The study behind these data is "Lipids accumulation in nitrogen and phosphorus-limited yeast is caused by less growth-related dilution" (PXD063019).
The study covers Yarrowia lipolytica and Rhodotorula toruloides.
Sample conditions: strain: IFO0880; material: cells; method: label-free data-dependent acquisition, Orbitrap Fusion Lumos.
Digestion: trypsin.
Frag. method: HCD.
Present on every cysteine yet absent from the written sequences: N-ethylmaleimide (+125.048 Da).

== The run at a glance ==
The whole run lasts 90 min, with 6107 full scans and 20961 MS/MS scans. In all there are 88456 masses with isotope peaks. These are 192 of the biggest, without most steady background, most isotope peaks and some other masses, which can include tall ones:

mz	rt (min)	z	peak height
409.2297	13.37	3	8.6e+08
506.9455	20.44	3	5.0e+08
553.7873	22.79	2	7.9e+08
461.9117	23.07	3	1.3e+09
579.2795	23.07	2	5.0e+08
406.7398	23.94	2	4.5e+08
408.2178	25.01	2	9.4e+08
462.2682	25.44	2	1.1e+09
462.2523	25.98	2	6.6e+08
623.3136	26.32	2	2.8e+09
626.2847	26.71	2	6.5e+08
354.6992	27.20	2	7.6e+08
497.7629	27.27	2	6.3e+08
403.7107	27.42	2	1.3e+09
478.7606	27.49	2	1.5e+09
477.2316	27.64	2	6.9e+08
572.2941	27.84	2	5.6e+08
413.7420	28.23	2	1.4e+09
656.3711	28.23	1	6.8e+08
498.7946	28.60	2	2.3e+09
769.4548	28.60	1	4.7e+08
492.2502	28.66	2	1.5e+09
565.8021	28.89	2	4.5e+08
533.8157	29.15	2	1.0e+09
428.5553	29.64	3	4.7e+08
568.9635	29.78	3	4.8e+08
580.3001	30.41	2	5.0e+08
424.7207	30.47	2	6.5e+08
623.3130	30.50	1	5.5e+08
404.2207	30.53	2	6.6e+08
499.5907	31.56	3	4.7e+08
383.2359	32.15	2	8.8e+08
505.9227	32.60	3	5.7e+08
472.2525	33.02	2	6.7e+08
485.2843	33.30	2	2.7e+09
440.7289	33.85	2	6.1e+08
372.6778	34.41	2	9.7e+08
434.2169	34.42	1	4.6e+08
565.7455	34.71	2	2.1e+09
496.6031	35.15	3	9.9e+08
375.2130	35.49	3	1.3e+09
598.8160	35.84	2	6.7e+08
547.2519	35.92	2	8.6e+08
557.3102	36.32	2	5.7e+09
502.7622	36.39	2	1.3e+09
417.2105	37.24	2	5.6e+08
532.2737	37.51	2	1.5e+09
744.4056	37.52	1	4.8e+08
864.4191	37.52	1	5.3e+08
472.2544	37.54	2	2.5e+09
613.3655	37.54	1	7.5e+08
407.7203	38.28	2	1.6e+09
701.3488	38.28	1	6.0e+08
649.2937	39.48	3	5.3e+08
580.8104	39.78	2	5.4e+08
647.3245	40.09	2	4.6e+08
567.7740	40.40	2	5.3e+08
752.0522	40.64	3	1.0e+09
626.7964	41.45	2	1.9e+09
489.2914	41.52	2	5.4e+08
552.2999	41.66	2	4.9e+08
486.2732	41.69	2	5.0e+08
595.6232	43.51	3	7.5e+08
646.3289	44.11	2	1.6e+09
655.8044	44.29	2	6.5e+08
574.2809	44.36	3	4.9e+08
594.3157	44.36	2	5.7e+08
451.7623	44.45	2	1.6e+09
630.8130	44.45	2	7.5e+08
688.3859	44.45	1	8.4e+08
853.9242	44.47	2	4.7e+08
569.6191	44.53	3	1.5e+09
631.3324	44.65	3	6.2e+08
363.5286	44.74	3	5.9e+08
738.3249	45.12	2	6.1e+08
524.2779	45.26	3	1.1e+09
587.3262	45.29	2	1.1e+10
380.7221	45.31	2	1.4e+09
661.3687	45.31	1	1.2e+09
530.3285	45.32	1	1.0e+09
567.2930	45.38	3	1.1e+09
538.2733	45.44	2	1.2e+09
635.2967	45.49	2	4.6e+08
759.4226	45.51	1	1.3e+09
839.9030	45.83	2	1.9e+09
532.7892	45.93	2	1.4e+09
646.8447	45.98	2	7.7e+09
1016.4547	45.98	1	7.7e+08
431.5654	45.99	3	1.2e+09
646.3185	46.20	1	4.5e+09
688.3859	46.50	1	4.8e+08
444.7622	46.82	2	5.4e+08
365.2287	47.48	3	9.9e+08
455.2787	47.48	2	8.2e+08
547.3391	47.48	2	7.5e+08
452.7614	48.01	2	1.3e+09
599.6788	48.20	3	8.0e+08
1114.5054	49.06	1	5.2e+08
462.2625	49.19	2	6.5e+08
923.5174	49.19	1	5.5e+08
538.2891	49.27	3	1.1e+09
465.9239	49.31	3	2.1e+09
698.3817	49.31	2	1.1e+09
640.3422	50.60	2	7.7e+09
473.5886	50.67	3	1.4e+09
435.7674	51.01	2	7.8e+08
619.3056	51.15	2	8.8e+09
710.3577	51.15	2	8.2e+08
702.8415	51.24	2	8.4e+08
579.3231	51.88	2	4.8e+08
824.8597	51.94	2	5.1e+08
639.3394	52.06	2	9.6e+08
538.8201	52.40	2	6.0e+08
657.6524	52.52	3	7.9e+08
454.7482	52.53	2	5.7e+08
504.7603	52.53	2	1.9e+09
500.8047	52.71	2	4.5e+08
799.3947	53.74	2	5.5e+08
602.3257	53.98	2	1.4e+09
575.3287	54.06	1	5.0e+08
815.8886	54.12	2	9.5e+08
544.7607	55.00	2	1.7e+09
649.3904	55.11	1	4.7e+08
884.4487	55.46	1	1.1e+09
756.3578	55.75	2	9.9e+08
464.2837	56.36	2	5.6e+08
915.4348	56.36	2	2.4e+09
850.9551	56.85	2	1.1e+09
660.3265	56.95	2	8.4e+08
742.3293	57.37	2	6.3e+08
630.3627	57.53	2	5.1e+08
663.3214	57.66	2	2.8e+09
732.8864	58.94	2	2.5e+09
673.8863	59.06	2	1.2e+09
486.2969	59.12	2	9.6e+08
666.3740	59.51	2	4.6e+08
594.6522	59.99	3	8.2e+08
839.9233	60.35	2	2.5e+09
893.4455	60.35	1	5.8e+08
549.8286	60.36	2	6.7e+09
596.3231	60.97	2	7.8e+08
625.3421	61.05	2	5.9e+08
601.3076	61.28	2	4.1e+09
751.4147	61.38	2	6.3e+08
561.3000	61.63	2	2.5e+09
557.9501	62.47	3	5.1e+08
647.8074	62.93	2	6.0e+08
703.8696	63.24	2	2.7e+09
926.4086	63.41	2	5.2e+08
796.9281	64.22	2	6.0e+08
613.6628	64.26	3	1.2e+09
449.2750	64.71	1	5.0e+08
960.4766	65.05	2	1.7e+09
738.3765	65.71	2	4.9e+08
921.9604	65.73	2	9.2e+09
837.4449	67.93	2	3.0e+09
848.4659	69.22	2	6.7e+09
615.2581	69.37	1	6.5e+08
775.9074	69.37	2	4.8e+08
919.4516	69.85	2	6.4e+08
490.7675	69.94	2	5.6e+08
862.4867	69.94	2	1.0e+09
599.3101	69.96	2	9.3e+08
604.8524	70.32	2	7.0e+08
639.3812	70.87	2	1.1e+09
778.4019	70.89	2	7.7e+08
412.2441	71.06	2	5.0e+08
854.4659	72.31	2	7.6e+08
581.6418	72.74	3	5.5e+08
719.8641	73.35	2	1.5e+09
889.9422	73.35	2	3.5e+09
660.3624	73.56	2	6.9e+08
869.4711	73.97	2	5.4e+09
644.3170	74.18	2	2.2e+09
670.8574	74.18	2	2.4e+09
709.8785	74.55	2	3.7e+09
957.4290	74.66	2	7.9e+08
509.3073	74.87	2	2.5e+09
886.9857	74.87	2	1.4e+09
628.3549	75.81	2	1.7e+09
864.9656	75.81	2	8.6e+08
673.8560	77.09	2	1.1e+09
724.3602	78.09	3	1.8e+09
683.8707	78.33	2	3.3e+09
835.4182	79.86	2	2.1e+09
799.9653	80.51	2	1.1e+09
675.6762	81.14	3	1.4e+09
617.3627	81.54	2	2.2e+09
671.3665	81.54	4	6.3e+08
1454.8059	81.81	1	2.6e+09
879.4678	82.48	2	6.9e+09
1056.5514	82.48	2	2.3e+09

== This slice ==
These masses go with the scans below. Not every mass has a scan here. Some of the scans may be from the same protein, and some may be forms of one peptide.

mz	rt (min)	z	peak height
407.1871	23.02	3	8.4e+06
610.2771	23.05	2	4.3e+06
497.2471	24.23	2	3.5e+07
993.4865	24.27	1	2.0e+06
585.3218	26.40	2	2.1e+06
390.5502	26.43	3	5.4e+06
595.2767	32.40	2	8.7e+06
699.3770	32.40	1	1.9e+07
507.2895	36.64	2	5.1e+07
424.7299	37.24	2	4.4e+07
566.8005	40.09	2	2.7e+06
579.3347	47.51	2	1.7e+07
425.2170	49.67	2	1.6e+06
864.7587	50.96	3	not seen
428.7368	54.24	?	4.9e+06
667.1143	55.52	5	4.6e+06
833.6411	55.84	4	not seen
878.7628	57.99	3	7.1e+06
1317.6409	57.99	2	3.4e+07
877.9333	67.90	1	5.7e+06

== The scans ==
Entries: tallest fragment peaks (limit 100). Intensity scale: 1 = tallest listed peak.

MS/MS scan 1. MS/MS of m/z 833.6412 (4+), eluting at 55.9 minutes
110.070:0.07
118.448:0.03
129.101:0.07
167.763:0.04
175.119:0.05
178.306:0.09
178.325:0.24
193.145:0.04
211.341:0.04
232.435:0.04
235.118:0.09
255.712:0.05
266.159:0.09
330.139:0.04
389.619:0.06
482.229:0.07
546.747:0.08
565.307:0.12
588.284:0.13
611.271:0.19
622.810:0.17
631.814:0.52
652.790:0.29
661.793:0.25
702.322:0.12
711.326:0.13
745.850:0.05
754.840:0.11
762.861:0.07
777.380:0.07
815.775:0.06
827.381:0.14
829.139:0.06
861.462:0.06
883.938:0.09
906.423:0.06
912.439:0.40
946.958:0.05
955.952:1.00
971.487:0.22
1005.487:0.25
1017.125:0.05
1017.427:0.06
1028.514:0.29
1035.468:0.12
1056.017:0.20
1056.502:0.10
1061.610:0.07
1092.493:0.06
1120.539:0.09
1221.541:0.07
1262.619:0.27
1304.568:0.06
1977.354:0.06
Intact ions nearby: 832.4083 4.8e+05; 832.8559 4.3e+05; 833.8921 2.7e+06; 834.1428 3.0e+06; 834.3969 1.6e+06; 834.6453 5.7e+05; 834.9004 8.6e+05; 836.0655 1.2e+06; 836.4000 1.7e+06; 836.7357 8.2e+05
Peak assignments: 175.12 is y1 +R; 565.31 is y5; 971.49 is y9; 1028.51 is y10 +G; 1262.62 is y12 +PH; 631.81 is y12^2; 762.86 is y14^2 +FD; 827.38 is y15^2 +E; 883.94 is y16^2 +L; 912.44 is y17^2 +G; 955.95 is y18^2 +S; 1005.49 is y19^2 +V; 1056.02 is y20^2 +T; 1120.54 is y21^2 +E; 266.16 is b2 +HK; 777.38 is b7; 906.42 is b8 +E; 482.23 is b9^2 +G; 1092.49 is b10 +E; 546.75 is b10^2; 1221.54 is b11 +E; 611.27 is b11^2; 661.79 is b12^2 +T; 711.33 is b13^2 +V; 754.84 is b14^2 +S; 1035.47 is b19^2; 622.81 is y12-18^2; 946.96 is y18-18^2; 1304.57 is b12-18; 652.79 is b12-18^2; 702.32 is b13-18^2; 745.85 is b14-18^2; 829.14 is precursor-18^4; 235.12 is int(PH); 110.07 is H immonium
Putative IDs:
- HKPVEGEEGEETVSGLEFDPHGPPPDAYGVR [99%]
Protein: methylisocitrate lyase (FGENESH: predicted gene_5.362, A0A0K3CIB4)

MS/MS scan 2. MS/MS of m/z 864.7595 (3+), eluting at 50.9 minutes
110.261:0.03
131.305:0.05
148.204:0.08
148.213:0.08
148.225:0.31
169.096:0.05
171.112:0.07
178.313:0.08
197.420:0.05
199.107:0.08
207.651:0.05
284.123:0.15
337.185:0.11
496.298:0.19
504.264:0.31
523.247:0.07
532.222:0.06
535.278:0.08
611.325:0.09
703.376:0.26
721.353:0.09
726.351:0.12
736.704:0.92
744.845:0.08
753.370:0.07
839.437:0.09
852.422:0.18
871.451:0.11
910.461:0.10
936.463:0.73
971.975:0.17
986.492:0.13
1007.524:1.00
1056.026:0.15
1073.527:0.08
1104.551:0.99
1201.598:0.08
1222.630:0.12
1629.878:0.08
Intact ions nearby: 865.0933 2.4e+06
Peak assignments: 496.30 is y4; 611.33 is y5 +D; 726.35 is y6 +D; 839.44 is y7 +L; 910.46 is y8 +A; 1007.52 is y9 +P; 504.26 is y9^2; 1222.63 is y11 +SQ; 753.37 is y14^2 +PAD; 852.42 is y16^2 +PT; 936.46 is y18^2 +PA; 971.98 is y19^2 +A; 1056.03 is y21^2 +PA; 1104.55 is y22^2 +P; 284.12 is b3 +ADP; 721.35 is b8; 986.49 is b11 +PAP; 169.10 is int(PA); 171.11 is int(PT-28); 199.11 is int(PT); 337.19 is int(PPAA)
Putative IDs:
- ADPTPPAAPAPTPADSQPALDDHLAR [99%]
Protein: BY PROTMAP: gi|472583631|gb|EMS21264.1| histone-binding protein [Rhodosporidium toruloides NP11] gi|647396993|emb|CDR39760.1| RHTO0S04e08856g1_1 [Rhodosporidium toruloides] (FGENESH: predicted gene_1.356, A0A0K3C7N8)

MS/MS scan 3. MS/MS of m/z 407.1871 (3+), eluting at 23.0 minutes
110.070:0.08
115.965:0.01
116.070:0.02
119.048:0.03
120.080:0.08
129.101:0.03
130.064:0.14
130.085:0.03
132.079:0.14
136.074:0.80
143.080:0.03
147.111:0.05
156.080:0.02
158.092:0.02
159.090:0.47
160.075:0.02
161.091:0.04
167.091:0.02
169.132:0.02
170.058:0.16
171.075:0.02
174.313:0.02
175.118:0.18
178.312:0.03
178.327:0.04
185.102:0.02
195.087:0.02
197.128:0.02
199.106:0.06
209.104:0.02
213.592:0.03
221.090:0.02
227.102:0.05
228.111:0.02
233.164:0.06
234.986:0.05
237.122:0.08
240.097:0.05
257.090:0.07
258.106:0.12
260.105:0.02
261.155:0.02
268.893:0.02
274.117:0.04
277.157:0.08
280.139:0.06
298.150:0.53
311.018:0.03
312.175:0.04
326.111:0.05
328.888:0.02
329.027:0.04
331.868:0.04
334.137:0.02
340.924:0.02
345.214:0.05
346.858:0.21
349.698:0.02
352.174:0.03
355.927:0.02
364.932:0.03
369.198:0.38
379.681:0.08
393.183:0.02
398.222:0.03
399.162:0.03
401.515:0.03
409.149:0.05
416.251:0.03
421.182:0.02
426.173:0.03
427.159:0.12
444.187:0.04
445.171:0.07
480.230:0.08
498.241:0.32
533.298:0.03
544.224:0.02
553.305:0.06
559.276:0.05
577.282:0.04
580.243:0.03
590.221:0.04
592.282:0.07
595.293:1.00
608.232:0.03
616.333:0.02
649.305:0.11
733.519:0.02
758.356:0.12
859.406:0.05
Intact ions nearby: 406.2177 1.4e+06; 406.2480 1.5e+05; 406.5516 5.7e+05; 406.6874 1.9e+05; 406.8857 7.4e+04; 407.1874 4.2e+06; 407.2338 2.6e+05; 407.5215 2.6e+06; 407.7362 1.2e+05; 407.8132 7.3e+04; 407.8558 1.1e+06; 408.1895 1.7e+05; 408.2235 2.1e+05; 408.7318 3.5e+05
Peak assignments: 175.12 is y1 +R; 312.18 is y2 +H; 369.20 is y3 +G; 185.10 is y3^2; 498.24 is y4 +E; 595.29 is y5 +P; 298.15 is y5^2; 758.36 is y6 +Y; 379.68 is y6^2; 859.41 is y7 +T; 274.12 is b2 +WS; 158.09 is y1-17; 352.17 is y3-17; 480.23 is y4-18; 577.28 is y5-18; 444.19 is b4-18; 401.52 is precursor-17^3; 167.09 is int(GH-28); 195.09 is int(GH); 199.11 is int(PE-28); 227.10 is int(PE); 421.18 is int(PEGH); 110.07 is H immonium; 136.07 is Y immonium; 159.09 is W immonium
Putative IDs:
- WSSTYPEGHR [99%]
Protein: methylisocitrate lyase (FGENESH: predicted gene_5.362, A0A0K3CIB4)

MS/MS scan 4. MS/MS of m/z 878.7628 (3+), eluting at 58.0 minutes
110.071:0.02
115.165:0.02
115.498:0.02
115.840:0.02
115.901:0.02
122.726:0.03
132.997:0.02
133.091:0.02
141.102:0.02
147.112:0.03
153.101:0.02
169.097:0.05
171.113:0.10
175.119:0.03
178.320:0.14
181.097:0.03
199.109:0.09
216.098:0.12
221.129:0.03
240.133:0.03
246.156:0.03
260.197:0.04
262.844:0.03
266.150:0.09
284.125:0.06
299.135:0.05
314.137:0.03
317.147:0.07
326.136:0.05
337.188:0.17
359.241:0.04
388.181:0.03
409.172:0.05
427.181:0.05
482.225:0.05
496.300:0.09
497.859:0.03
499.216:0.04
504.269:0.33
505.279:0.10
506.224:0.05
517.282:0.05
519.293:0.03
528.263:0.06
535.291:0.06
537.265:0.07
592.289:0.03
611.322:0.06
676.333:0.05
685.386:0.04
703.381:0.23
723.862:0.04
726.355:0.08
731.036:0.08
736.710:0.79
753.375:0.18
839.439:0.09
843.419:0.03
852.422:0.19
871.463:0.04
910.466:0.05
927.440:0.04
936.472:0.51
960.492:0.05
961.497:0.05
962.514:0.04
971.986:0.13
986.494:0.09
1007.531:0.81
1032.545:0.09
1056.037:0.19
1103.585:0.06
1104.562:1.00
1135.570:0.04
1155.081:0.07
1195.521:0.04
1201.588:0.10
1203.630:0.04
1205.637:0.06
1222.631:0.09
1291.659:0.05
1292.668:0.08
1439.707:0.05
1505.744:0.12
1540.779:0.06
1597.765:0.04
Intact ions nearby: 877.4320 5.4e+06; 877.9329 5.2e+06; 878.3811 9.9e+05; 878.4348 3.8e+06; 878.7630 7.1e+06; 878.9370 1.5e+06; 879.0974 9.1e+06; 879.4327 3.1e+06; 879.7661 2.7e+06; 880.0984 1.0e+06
Against scan 2, this peptide measures about 42.01 Da heavier. Shared peaks include that scan's y9^2, y11, y14^2, y16^2, y18^2, y19^2, y21^2 and y22^2. Shifted by that mass: scan 2's b3 to 326.14.
Peak assignments: 175.12 is y1 +R; 246.16 is y2 +A; 359.24 is y3 +L; 496.30 is y4 +H; 611.32 is y5 +D; 726.36 is y6 +D; 839.44 is y7 +L; 910.47 is y8 +A; 1007.53 is y9 +P; 504.27 is y9^2; 1222.63 is y11 +SQ; 1505.74 is y14 +PAD; 753.38 is y14^2; 852.42 is y16^2 +PT; 936.47 is y18^2 +PA; 971.99 is y19^2 +A; 1056.04 is y21^2 +PA; 1104.56 is y22^2 +P; 1155.08 is y23^2 +T; 326.14 is b3 +[Acetyl]-ADP; 427.18 is b4 +T; 843.42 is y16-18^2; 409.17 is b4-18; 506.22 is b5-18; 141.10 is int(PA-28); 169.10 is int(PA); 171.11 is int(PT-28); 181.10 is int(PT-18); 199.11 is int(PT); 216.10 is int(SQ); 240.13 is int(PAA); 266.15 is int(PPA); 284.13 is int(PAD); 314.14 is int(DPT); 337.19 is int(PPAA); 482.23 is int(PTPAD); 499.22 is int(PADSQ); 505.28 is int(PPAAPA); 535.29 is int(PTPPAA); 110.07 is H immonium
Putative IDs:
- [Acetyl]-ADPTPPAAPAPTPADSQPALDDHLAR [99%]
Protein: BY PROTMAP: gi|472583631|gb|EMS21264.1| histone-binding protein [Rhodosporidium toruloides NP11] gi|647396993|emb|CDR39760.1| RHTO0S04e08856g1_1 [Rhodosporidium toruloides] (FGENESH: predicted gene_1.356, A0A0K3C7N8)

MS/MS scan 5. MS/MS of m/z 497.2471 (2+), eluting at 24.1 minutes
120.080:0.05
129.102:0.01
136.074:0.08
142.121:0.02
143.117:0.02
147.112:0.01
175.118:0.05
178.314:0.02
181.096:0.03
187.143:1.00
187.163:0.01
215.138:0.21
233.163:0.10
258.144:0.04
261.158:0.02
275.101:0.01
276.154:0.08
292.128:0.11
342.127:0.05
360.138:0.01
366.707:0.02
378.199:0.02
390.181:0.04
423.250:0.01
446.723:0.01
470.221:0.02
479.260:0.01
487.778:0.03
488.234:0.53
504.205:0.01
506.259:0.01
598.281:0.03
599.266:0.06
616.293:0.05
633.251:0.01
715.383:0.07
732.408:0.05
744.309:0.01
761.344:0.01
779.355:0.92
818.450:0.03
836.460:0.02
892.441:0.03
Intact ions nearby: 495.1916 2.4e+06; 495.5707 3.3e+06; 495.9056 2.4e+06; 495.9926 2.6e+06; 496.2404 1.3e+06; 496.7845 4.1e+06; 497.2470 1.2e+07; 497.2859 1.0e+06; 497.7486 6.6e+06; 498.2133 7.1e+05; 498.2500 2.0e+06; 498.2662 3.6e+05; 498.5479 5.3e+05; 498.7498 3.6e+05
Peak assignments: 147.11 is y1 +K; 276.15 is y2 +E; 488.23 is y4 +PD; 616.29 is y5 +Q; 779.36 is y6 +Y; 390.18 is y6^2; 892.44 is y7 +I; 446.72 is y7^2; 215.14 is b2 +TI; 378.20 is b3 +Y; 506.26 is b4 +Q; 129.10 is y1-18; 258.14 is y2-18; 470.22 is y4-18; 598.28 is y5-18; 599.27 is y5-17; 761.34 is y6-18; 187.14 is a2; 292.13 is int(YQ); 342.13 is int(PDE); 504.21 is int(YQPD); 136.07 is Y immonium
Putative IDs:
- TIYQPDEK [99%]
Protein: BY PROTMAP: gi|472581538|gb|EMS19272.1| monothiol glutaredoxin-5 [Rhodosporidium toruloides NP11] gi|647397009|emb|CDR39776.1| RHTO0S04e09208g1_1 [Rhodosporidium toruloides] (FGENESH: predicted gene_1.372, A0A0K3CBJ8)

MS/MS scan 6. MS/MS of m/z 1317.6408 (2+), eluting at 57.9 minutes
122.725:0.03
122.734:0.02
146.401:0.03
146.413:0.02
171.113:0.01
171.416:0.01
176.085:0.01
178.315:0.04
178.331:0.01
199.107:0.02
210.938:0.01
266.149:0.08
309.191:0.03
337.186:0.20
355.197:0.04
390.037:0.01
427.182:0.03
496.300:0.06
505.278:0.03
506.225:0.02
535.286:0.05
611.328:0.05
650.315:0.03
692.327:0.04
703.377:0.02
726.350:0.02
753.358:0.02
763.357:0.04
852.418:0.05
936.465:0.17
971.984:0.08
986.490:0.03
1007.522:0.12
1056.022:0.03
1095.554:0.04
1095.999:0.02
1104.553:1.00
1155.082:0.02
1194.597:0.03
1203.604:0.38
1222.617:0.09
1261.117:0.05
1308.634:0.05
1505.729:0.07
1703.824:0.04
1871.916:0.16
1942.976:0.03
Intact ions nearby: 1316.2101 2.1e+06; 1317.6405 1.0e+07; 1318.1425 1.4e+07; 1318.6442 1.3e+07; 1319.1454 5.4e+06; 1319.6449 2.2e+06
The same neutral mass as scan 4, in a different charge state and at about the same time. Shared peaks include that scan's y14, y14^2, y16^2, y18^2, y19^2, y21^2, y22^2 and y23^2.
Peak assignments: 496.30 is y4; 611.33 is y5 +D; 726.35 is y6 +D; 1007.52 is y9 +PAL; 1222.62 is y11 +SQ; 1505.73 is y14 +PAD; 753.36 is y14^2; 1703.82 is y16 +PT; 852.42 is y16^2; 1871.92 is y18 +PA; 936.47 is y18^2; 1942.98 is y19 +A; 971.98 is y19^2; 1056.02 is y21^2 +PA; 1104.55 is y22^2 +P; 1155.08 is y23^2 +T; 1203.60 is y24^2 +P; 1261.12 is y25^2 +D; 427.18 is b4; 692.33 is b7 +PPA; 763.36 is b8 +A; 1095.55 is y22-18^2; 1194.60 is y24-18^2; 506.23 is b5-18; 1308.63 is precursor-18^2; 171.11 is int(PT-28); 199.11 is int(PT); 266.15 is int(PPA); 337.19 is int(PPAA); 505.28 is int(PPAAPA); 535.29 is int(PTPPAA)
Putative IDs:
- [Acetyl]-ADPTPPAAPAPTPADSQPALDDHLAR [99%]
Protein: BY PROTMAP: gi|472583631|gb|EMS21264.1| histone-binding protein [Rhodosporidium toruloides NP11] gi|647396993|emb|CDR39760.1| RHTO0S04e08856g1_1 [Rhodosporidium toruloides] (FGENESH: predicted gene_1.356, A0A0K3C7N8)

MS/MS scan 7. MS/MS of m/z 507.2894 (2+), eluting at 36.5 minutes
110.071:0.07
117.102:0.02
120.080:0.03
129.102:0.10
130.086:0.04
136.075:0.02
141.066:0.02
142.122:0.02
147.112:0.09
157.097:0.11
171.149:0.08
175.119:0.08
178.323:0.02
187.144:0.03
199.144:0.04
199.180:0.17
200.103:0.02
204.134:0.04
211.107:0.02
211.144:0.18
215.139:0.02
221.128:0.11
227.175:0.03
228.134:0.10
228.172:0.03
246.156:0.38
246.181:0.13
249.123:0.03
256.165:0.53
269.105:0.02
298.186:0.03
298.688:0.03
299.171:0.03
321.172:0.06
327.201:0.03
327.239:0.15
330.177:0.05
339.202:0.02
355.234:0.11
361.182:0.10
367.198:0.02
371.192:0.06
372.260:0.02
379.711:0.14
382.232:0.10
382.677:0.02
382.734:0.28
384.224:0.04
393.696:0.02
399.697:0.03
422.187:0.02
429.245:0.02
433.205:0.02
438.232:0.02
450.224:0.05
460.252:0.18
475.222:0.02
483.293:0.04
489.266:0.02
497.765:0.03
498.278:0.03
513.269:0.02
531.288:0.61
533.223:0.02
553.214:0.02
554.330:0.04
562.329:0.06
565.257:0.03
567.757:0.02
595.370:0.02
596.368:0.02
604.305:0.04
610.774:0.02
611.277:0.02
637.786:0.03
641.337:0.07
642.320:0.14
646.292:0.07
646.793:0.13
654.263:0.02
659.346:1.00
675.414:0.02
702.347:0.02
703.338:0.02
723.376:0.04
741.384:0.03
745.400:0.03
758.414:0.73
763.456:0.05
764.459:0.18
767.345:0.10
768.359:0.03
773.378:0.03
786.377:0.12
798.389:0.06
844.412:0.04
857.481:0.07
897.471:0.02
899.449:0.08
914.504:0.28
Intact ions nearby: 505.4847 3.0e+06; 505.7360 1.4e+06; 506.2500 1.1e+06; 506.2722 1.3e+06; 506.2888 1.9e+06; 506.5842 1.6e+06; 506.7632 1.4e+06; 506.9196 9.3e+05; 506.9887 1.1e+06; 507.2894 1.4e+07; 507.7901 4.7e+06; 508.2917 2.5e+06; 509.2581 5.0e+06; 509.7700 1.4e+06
Peak assignments: 175.12 is y1 +R; 246.16 is y2 +A; 361.18 is y3 +D; 460.25 is y4 +V; 531.29 is y5 +A; 659.35 is y6 +Q; 330.18 is y6^2; 758.41 is y7 +V; 379.71 is y7^2; 857.48 is y8 +V; 429.25 is y8^2; 914.50 is y9 +G; 157.10 is b2 +VG; 256.17 is b3 +V; 355.23 is b4 +V; 483.29 is b5 +Q; 554.33 is b6 +A; 641.34 is y6-18; 642.32 is y6-17; 321.17 is y6-18^2; 741.38 is y7-17; 897.47 is y9-17; 129.10 is a2; 228.17 is a3; 327.24 is a4; 171.15 is int(VV-28); 199.14 is int(VV); 200.10 is int(QA); 228.13 is int(VQ); 299.17 is int(VQA); 327.20 is int(VVQ); 384.22 is int(GVVQ)
Putative IDs:
- VGVVQAVDAR [99%]
Protein: methylisocitrate lyase (FGENESH: predicted gene_5.362, A0A0K3CIB4)

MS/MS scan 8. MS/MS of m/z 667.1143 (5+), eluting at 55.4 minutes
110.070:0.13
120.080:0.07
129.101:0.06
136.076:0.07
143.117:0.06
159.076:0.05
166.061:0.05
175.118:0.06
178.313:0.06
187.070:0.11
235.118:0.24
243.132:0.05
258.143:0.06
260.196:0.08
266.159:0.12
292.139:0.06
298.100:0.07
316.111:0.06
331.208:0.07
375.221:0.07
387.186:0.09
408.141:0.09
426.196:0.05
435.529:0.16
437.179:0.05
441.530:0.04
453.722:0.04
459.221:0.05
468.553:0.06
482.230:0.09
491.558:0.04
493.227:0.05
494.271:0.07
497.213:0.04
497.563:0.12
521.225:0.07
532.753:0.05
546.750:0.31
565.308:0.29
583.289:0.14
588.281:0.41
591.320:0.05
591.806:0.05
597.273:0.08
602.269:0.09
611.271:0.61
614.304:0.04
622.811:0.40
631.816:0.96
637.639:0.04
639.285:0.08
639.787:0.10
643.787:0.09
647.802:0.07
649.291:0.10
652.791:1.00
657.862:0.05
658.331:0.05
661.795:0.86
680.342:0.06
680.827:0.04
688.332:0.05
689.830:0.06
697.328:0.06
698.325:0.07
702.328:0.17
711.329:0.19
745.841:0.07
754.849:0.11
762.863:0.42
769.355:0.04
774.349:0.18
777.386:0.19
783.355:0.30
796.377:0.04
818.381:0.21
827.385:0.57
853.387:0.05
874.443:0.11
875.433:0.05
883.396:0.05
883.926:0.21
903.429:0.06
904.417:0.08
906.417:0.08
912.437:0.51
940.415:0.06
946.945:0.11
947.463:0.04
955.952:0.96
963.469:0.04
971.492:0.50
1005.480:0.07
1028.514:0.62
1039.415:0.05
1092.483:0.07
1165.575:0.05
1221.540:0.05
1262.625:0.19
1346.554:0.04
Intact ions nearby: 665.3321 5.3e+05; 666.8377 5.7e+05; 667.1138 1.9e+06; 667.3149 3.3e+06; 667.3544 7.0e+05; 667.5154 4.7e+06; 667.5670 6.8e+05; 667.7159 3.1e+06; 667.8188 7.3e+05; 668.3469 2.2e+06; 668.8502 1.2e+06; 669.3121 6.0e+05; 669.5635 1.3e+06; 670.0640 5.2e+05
The same neutral mass as scan 1, at another charge and at about the same time. Shared peaks include that scan's y12, y12^2, y14^2, y15^2, y16^2, y17^2, y18^2 and y19^2.
Peak assignments: 175.12 is y1 +R; 331.21 is y3 +GV; 494.27 is y4 +Y; 565.31 is y5 +A; 874.44 is y8 +PPD; 971.49 is y9 +P; 1028.51 is y10 +G; 1165.58 is y11 +H; 583.29 is y11^2; 1262.63 is y12 +P; 631.82 is y12^2; 762.86 is y14^2 +FD; 827.39 is y15^2 +E; 883.93 is y16^2 +L; 912.44 is y17^2 +G; 955.95 is y18^2 +S; 637.64 is y18^3; 1005.48 is y19^2 +V; 266.16 is b2 +HK; 591.32 is b5 +PVE; 777.39 is b7 +GE; 453.72 is b8^2 +E; 482.23 is b9^2 +G; 546.75 is b10^2 +E; 1221.54 is b11 +E; 611.27 is b11^2; 661.80 is b12^2 +T; 441.53 is b12^3; 711.33 is b13^2 +V; 754.85 is b14^2 +S; 783.36 is b15^2 +G; 904.42 is b17^2 +LE; 622.81 is y12-18^2; 818.38 is y15-18^2; 903.43 is y17-18^2; 946.95 is y18-18^2; 602.27 is b11-18^2; 652.79 is b12-18^2; 702.33 is b13-18^2; 745.84 is b14-18^2; 774.35 is b15-18^2; 159.08 is int(EG-28); 187.07 is int(EG); 235.12 is int(PH); 243.13 is int(LE); 258.14 is int(SGL); 292.14 is int(PHG); 298.10 is int(EGE-18); 316.11 is int(EGE); 387.19 is int(SGLE); 497.21 is int(FDPH); 110.07 is H immonium; 120.08 is F immonium; 136.08 is Y immonium
Putative IDs:
- HKPVEGEEGEETVSGLEFDPHGPPPDAYGVR [99%]
Protein: methylisocitrate lyase (FGENESH: predicted gene_5.362, A0A0K3CIB4)

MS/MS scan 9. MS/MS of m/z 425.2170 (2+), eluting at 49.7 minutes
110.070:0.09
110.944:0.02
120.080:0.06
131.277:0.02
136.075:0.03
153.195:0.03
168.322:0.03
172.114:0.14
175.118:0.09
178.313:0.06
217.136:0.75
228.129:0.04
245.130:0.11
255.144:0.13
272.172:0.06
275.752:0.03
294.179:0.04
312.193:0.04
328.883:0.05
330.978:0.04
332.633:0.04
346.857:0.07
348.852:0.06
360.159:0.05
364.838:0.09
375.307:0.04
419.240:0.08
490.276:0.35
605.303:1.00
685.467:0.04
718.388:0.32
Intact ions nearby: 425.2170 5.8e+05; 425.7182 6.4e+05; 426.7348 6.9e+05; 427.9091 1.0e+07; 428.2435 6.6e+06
Peak assignments: 175.12 is y1 +R; 272.17 is y2 +P; 419.24 is y3 +F; 490.28 is y4 +A; 605.30 is y5 +D; 718.39 is y6 +L; 245.13 is b2 +ML; 360.16 is b3 +D; 255.14 is y2-17; 217.14 is a2; 120.08 is F immonium
Putative IDs:
- MLDAFPR [99%]
Protein: RHTO0S14e03202g1_1 (RHTO0S_14e03202g, A0A061BHN5)

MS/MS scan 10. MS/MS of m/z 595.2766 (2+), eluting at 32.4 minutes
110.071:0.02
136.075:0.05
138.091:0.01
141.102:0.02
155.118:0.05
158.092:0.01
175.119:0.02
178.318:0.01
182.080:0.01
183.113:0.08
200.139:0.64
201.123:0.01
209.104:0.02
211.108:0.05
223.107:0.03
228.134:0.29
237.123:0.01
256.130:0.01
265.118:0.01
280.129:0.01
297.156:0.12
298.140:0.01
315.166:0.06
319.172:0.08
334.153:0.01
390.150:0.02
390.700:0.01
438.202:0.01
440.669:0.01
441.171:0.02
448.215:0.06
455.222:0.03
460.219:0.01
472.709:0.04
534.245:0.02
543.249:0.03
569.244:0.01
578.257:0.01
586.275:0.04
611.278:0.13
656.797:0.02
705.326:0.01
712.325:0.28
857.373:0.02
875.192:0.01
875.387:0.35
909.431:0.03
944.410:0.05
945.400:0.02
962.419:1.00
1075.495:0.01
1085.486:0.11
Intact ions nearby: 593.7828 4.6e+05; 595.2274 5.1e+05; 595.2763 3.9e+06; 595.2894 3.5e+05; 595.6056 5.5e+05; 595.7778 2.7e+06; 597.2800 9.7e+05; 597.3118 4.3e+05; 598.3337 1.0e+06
Peak assignments: 175.12 is y1 +R; 319.17 is y3 +SG; 448.22 is y4 +E; 611.28 is y5 +Y; 712.33 is y6 +T; 875.39 is y7 +Y; 438.20 is y7^2; 962.42 is y8 +S; 1075.50 is y9 +L; 228.13 is b2 +NL; 315.17 is b3 +S; 158.09 is y1-17; 857.37 is y7-18; 944.41 is y8-18; 945.40 is y8-17; 472.71 is y8-18^2; 211.11 is b2-17; 297.16 is b3-18; 298.14 is b3-17; 460.22 is b4-18; 200.14 is a2; 586.28 is precursor-18^2; 183.11 is int(LS-18); 201.12 is int(LS); 237.12 is int(YT-28); 265.12 is int(YT); 136.08 is Y immonium
Putative IDs:
- NLSYTYESGR [99%]
Protein: Armadillo-type fold (AAT19DRAFT_16480, A0A2T0A3L8)

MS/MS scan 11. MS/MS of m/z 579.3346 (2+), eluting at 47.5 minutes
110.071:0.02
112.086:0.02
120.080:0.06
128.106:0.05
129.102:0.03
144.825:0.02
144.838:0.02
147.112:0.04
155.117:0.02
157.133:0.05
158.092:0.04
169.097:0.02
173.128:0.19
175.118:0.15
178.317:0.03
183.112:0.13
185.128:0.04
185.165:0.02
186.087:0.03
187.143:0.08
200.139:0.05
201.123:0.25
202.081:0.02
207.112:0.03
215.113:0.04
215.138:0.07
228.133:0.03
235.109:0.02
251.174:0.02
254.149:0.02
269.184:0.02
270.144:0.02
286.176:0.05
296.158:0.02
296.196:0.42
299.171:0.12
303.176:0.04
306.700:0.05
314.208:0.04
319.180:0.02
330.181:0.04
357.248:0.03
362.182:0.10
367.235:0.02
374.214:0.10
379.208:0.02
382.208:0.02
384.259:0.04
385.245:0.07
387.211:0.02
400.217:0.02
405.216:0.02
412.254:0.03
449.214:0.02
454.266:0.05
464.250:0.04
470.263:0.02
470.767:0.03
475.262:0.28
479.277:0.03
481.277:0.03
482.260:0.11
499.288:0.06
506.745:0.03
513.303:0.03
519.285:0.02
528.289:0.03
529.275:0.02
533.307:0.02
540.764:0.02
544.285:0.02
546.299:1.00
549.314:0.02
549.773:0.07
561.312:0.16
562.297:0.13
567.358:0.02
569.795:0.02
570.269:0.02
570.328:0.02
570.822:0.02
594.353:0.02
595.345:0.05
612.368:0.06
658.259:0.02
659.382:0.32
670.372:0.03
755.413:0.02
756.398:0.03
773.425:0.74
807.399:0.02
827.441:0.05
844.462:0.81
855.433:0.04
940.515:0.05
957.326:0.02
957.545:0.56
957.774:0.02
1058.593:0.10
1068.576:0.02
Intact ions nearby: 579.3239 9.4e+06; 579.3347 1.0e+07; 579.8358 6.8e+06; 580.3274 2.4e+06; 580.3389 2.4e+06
Peak assignments: 175.12 is y1 +R; 303.18 is y2 +Q; 374.21 is y3 +A; 475.26 is y4 +T; 546.30 is y5 +A; 659.38 is y6 +I; 773.43 is y7 +N; 387.21 is y7^2; 844.46 is y8 +A; 957.55 is y9 +L; 479.28 is y9^2; 1058.59 is y10 +T; 201.12 is b2 +VT; 314.21 is b3 +L; 385.25 is b4 +A; 499.29 is b5 +N; 612.37 is b6 +I; 158.09 is y1-17; 528.29 is y5-18; 529.28 is y5-17; 755.41 is y7-18; 756.40 is y7-17; 827.44 is y8-17; 940.52 is y9-17; 470.77 is y9-17^2; 183.11 is b2-18; 296.20 is b3-18; 367.24 is b4-18; 481.28 is b5-18; 482.26 is b5-17; 595.35 is b6-17; 173.13 is a2; 357.25 is a4; 570.33 is precursor-18^2; 570.82 is precursor-17^2; 157.13 is int(LA-28); 185.13 is int(LA); 186.09 is int(AN); 187.14 is int(TL-28); 200.14 is int(NI-28); 215.14 is int(TL); 228.13 is int(NI); 286.18 is int(TLA); 299.17 is int(LAN); 400.22 is int(TLAN); 412.25 is int(LANI); 112.09 is R-17 immonium
Putative IDs:
- VTLANIATAQR [99%]
Protein: Armadillo-type fold (AAT19DRAFT_16480, A0A2T0A3L8)

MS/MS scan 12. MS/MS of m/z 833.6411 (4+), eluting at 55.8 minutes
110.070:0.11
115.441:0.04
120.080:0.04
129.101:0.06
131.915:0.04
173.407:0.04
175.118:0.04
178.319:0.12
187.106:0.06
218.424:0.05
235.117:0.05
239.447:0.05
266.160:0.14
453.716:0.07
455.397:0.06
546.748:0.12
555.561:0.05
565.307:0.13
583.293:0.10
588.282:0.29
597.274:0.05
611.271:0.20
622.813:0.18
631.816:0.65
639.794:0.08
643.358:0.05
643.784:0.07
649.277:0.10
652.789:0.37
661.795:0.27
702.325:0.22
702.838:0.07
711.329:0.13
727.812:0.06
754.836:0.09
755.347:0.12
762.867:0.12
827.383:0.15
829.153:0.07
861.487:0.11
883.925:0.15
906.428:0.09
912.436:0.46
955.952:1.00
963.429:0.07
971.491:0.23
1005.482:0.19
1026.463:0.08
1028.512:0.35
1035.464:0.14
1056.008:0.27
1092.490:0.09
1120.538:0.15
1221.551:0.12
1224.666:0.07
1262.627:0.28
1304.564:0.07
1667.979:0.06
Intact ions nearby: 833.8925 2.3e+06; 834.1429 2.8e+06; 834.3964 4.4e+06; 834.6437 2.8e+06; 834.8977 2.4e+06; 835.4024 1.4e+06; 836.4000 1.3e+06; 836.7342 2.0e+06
Same neutral mass as scan 8, at another charge and at about the same time. Shared peaks include scan 8's y12, y12^2, y14^2, y15^2, y16^2, y17^2, y18^2 and y19^2.
Peak assignments: 175.12 is y1 +R; 565.31 is y5; 971.49 is y9; 1028.51 is y10 +G; 583.29 is y11^2 +H; 1262.63 is y12 +P; 631.82 is y12^2; 762.87 is y14^2 +FD; 827.38 is y15^2 +E; 883.93 is y16^2 +L; 912.44 is y17^2 +G; 955.95 is y18^2 +S; 1005.48 is y19^2 +V; 1056.01 is y20^2 +T; 1120.54 is y21^2 +E; 266.16 is b2 +HK; 906.43 is b8; 453.72 is b8^2; 1092.49 is b10 +GE; 546.75 is b10^2; 611.27 is b11^2 +E; 661.80 is b12^2 +T; 711.33 is b13^2 +V; 1035.46 is b19^2; 622.81 is y12-18^2; 1304.56 is b12-18; 652.79 is b12-18^2; 702.33 is b13-18^2; 1026.46 is b19-18^2; 187.11 is int(VS); 235.12 is int(PH); 110.07 is H immonium; 120.08 is F immonium
Putative IDs:
- HKPVEGEEGEETVSGLEFDPHGPPPDAYGVR [99%]
Protein: methylisocitrate lyase (FGENESH: predicted gene_5.362, A0A0K3CIB4)

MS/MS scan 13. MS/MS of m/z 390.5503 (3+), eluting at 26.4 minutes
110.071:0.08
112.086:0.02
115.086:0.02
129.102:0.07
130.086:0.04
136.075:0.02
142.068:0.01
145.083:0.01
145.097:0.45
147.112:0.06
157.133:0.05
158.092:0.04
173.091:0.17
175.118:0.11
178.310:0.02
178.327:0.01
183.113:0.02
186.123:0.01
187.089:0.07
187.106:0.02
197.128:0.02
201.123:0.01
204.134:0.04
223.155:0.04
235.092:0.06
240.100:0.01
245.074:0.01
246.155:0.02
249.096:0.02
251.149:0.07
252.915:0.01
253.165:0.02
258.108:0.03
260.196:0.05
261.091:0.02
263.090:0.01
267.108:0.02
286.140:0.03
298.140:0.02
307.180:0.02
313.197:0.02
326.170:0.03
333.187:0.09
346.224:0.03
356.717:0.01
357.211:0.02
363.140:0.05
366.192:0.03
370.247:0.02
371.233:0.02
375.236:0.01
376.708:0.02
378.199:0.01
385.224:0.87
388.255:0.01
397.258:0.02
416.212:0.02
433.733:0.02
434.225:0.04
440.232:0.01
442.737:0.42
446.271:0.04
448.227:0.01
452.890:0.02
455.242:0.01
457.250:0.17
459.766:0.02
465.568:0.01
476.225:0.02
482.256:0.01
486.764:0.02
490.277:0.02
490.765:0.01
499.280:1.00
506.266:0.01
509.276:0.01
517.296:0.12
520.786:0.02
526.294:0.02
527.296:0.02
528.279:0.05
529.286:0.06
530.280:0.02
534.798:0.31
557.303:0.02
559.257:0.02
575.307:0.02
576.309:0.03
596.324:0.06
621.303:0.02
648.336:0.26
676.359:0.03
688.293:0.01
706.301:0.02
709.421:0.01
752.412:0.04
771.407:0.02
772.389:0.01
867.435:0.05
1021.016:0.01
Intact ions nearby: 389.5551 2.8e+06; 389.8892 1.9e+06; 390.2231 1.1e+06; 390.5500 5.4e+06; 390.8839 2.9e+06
Peak assignments: 175.12 is y1 +R; 145.08 is y3^2 +GG; 457.25 is y5 +PA; 307.18 is y6^2 +R; 356.72 is y7^2 +V; 385.22 is y8^2 +G; 442.74 is y9^2 +D; 499.28 is y10^2 +L; 333.19 is y10^3; 534.80 is y11^2 +A; 173.09 is b2 +TA; 158.09 is y1-17; 596.32 is y6-17; 752.41 is y8-17; 376.71 is y8-17^2; 867.44 is y9-17; 433.73 is y9-18^2; 434.23 is y9-17^2; 490.28 is y10-18^2; 490.77 is y10-17^2; 145.10 is a2; 286.14 is int(LDG); 313.20 is int(GVR); 112.09 is R-17 immonium
Putative IDs:
- TALDGVRPAGGR [99%]
Protein: RING-type E3 ubiquitin transferase (cysteine targeting) (Rt10032_c01g0062, A0A511K7Q6)

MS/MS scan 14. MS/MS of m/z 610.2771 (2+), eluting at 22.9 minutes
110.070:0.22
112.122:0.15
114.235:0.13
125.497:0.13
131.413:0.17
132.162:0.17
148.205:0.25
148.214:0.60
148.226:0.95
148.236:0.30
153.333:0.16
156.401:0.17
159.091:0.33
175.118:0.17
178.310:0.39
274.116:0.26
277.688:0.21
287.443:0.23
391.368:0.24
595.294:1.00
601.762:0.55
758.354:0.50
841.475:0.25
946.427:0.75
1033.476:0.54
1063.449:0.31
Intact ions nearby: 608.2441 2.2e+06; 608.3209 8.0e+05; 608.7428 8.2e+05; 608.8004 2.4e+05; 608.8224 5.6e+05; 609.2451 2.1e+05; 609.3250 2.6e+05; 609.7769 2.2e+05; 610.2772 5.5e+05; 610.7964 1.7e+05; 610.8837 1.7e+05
The same neutral mass as scan 3, at another charge and at about the same time. Recurring here: that scan's b2, y1, y5 and y6.
Peak assignments: 175.12 is y1 +R; 595.29 is y5; 758.35 is y6 +Y; 946.43 is y8 +ST; 1033.48 is y9 +S; 274.12 is b2 +WS; 601.76 is precursor-17^2; 110.07 is H immonium; 159.09 is W immonium
Putative IDs:
- WSSTYPEGHR [99%]
Protein: methylisocitrate lyase (FGENESH: predicted gene_5.362, A0A0K3CIB4)

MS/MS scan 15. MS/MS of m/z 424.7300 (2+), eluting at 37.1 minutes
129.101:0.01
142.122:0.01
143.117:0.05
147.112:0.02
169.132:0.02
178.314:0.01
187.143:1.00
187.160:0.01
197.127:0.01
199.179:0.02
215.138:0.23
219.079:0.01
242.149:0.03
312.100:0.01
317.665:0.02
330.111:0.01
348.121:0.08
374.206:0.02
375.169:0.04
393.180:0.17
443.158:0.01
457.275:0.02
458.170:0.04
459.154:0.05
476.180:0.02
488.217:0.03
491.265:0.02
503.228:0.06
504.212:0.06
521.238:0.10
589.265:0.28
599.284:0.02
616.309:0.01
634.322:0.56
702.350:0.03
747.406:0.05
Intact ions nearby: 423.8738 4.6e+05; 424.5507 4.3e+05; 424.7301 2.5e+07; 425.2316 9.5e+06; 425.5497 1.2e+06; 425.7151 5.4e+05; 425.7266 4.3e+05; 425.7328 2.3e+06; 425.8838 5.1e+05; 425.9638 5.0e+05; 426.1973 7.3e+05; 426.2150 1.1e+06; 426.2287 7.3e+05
Peak assignments: nothing assigned
Putative IDs: unassigned

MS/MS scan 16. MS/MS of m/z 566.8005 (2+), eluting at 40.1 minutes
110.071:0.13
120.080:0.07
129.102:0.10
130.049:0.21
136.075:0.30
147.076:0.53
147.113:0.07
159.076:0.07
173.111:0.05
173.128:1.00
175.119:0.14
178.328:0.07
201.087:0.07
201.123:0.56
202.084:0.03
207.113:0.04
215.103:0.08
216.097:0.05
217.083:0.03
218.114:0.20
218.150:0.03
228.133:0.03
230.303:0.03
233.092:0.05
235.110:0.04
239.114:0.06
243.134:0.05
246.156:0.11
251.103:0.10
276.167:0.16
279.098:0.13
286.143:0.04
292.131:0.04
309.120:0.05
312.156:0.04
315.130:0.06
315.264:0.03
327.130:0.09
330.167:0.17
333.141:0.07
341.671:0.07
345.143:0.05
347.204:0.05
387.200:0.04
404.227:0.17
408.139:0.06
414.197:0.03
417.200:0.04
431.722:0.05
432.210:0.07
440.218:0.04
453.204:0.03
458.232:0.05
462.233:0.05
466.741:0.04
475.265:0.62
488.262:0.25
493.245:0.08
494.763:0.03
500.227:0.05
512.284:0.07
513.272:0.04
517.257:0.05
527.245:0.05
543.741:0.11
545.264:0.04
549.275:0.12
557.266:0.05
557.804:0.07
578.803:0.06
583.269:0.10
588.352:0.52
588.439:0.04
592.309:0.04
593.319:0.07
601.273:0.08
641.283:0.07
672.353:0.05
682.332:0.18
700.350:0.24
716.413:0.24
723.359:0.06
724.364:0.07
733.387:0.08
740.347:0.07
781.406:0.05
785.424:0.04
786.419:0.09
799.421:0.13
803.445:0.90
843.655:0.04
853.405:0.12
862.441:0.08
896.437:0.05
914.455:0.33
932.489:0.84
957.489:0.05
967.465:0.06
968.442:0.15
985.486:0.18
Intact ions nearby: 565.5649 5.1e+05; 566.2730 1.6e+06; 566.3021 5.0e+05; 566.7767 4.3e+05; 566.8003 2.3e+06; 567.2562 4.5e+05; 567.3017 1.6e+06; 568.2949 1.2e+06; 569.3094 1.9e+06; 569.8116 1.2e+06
Peak assignments: 175.12 is y1 +R; 276.17 is y2 +T; 404.23 is y3 +Q; 475.27 is y4 +A; 588.35 is y5 +L; 716.41 is y6 +Q; 803.45 is y7 +S; 932.49 is y8 +E; 466.74 is y8^2; 201.12 is b2 +SL; 330.17 is b3 +E; 417.20 is b4 +S; 545.26 is b5 +Q; 387.20 is y3-17; 458.23 is y4-17; 785.42 is y7-18; 786.42 is y7-17; 914.46 is y8-18; 312.16 is b3-18; 527.25 is b5-18; 173.13 is a2; 557.80 is precursor-18^2; 216.10 is int(SQ); 217.08 is int(ES); 243.13 is int(LE); 327.13 is int(ESQ-18); 345.14 is int(ESQ)
Putative IDs:
- SLESQLAQTR [99%]
Protein: Autophagy-related protein 16 (FGENESH: predicted gene_6.48, A0A0K3CFG5)

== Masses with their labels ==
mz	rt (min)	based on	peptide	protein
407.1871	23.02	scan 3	WSSTYPEGHR	methylisocitrate lyase (A0A0K3CIB4)
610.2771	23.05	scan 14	WSSTYPEGHR	methylisocitrate lyase (A0A0K3CIB4)
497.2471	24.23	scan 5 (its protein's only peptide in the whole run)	TIYQPDEK	BY PROTMAP: gi|472581538|gb|EMS19272.1| monothiol glutaredoxin-5 [Rhodosporidium toruloides NP11] gi|647397009|emb|CDR39776.1| RHTO0S04e09208g1_1 [Rhodosporidium toruloides] (A0A0K3CBJ8) (rests on one peptide)
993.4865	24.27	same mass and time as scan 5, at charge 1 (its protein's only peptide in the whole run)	TIYQPDEK	BY PROTMAP: gi|472581538|gb|EMS19272.1| monothiol glutaredoxin-5 [Rhodosporidium toruloides NP11] gi|647397009|emb|CDR39776.1| RHTO0S04e09208g1_1 [Rhodosporidium toruloides] (A0A0K3CBJ8) (rests on one peptide)
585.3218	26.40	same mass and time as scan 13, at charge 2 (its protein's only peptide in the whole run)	TALDGVRPAGGR	RING-type E3 ubiquitin transferase (cysteine targeting) (A0A511K7Q6) (rests on one peptide)
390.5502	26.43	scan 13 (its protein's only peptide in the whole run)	TALDGVRPAGGR	RING-type E3 ubiquitin transferase (cysteine targeting) (A0A511K7Q6) (rests on one peptide)
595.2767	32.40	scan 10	NLSYTYESGR	Armadillo-type fold (A0A2T0A3L8)
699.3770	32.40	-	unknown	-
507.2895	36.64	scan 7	VGVVQAVDAR	methylisocitrate lyase (A0A0K3CIB4)
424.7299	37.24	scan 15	unknown	-
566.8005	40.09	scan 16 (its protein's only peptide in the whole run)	SLESQLAQTR	Autophagy-related protein 16 (A0A0K3CFG5) (rests on one peptide)
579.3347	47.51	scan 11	VTLANIATAQR	Armadillo-type fold (A0A2T0A3L8)
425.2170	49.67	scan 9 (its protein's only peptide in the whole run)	MLDAFPR	RHTO0S14e03202g1_1 (A0A061BHN5) (rests on one peptide)
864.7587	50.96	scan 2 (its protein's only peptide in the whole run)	ADPTPPAAPAPTPADSQPALDDHLAR	BY PROTMAP: gi|472583631|gb|EMS21264.1| histone-binding protein [Rhodosporidium toruloides NP11] gi|647396993|emb|CDR39760.1| RHTO0S04e08856g1_1 [Rhodosporidium toruloides] (A0A0K3C7N8) (rests on one peptide)
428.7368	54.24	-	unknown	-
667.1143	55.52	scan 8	HKPVEGEEGEETVSGLEFDPHGPPPDAYGVR	methylisocitrate lyase (A0A0K3CIB4)
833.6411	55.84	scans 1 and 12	HKPVEGEEGEETVSGLEFDPHGPPPDAYGVR	methylisocitrate lyase (A0A0K3CIB4)
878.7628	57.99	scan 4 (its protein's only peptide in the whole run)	[Acetyl]-ADPTPPAAPAPTPADSQPALDDHLAR	BY PROTMAP: gi|472583631|gb|EMS21264.1| histone-binding protein [Rhodosporidium toruloides NP11] gi|647396993|emb|CDR39760.1| RHTO0S04e08856g1_1 [Rhodosporidium toruloides] (A0A0K3C7N8) (rests on one peptide)
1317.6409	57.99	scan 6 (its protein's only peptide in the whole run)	[Acetyl]-ADPTPPAAPAPTPADSQPALDDHLAR	BY PROTMAP: gi|472583631|gb|EMS21264.1| histone-binding protein [Rhodosporidium toruloides NP11] gi|647396993|emb|CDR39760.1| RHTO0S04e08856g1_1 [Rhodosporidium toruloides] (A0A0K3C7N8) (rests on one peptide)
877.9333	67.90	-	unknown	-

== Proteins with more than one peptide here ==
- Scans 1, 3, 7, 8, 12 and 14: 3 peptides of methylisocitrate lyase (FGENESH: predicted gene_5.362, A0A0K3CIB4). These scans cover residues 289-298, 354-363 and 379-409 of its 1481 residues.
- Scans 10 and 11: 2 peptides of Armadillo-type fold (AAT19DRAFT_16480, A0A2T0A3L8). These scans cover residues 1960-1970 and 2373-2382 of its 2843 residues.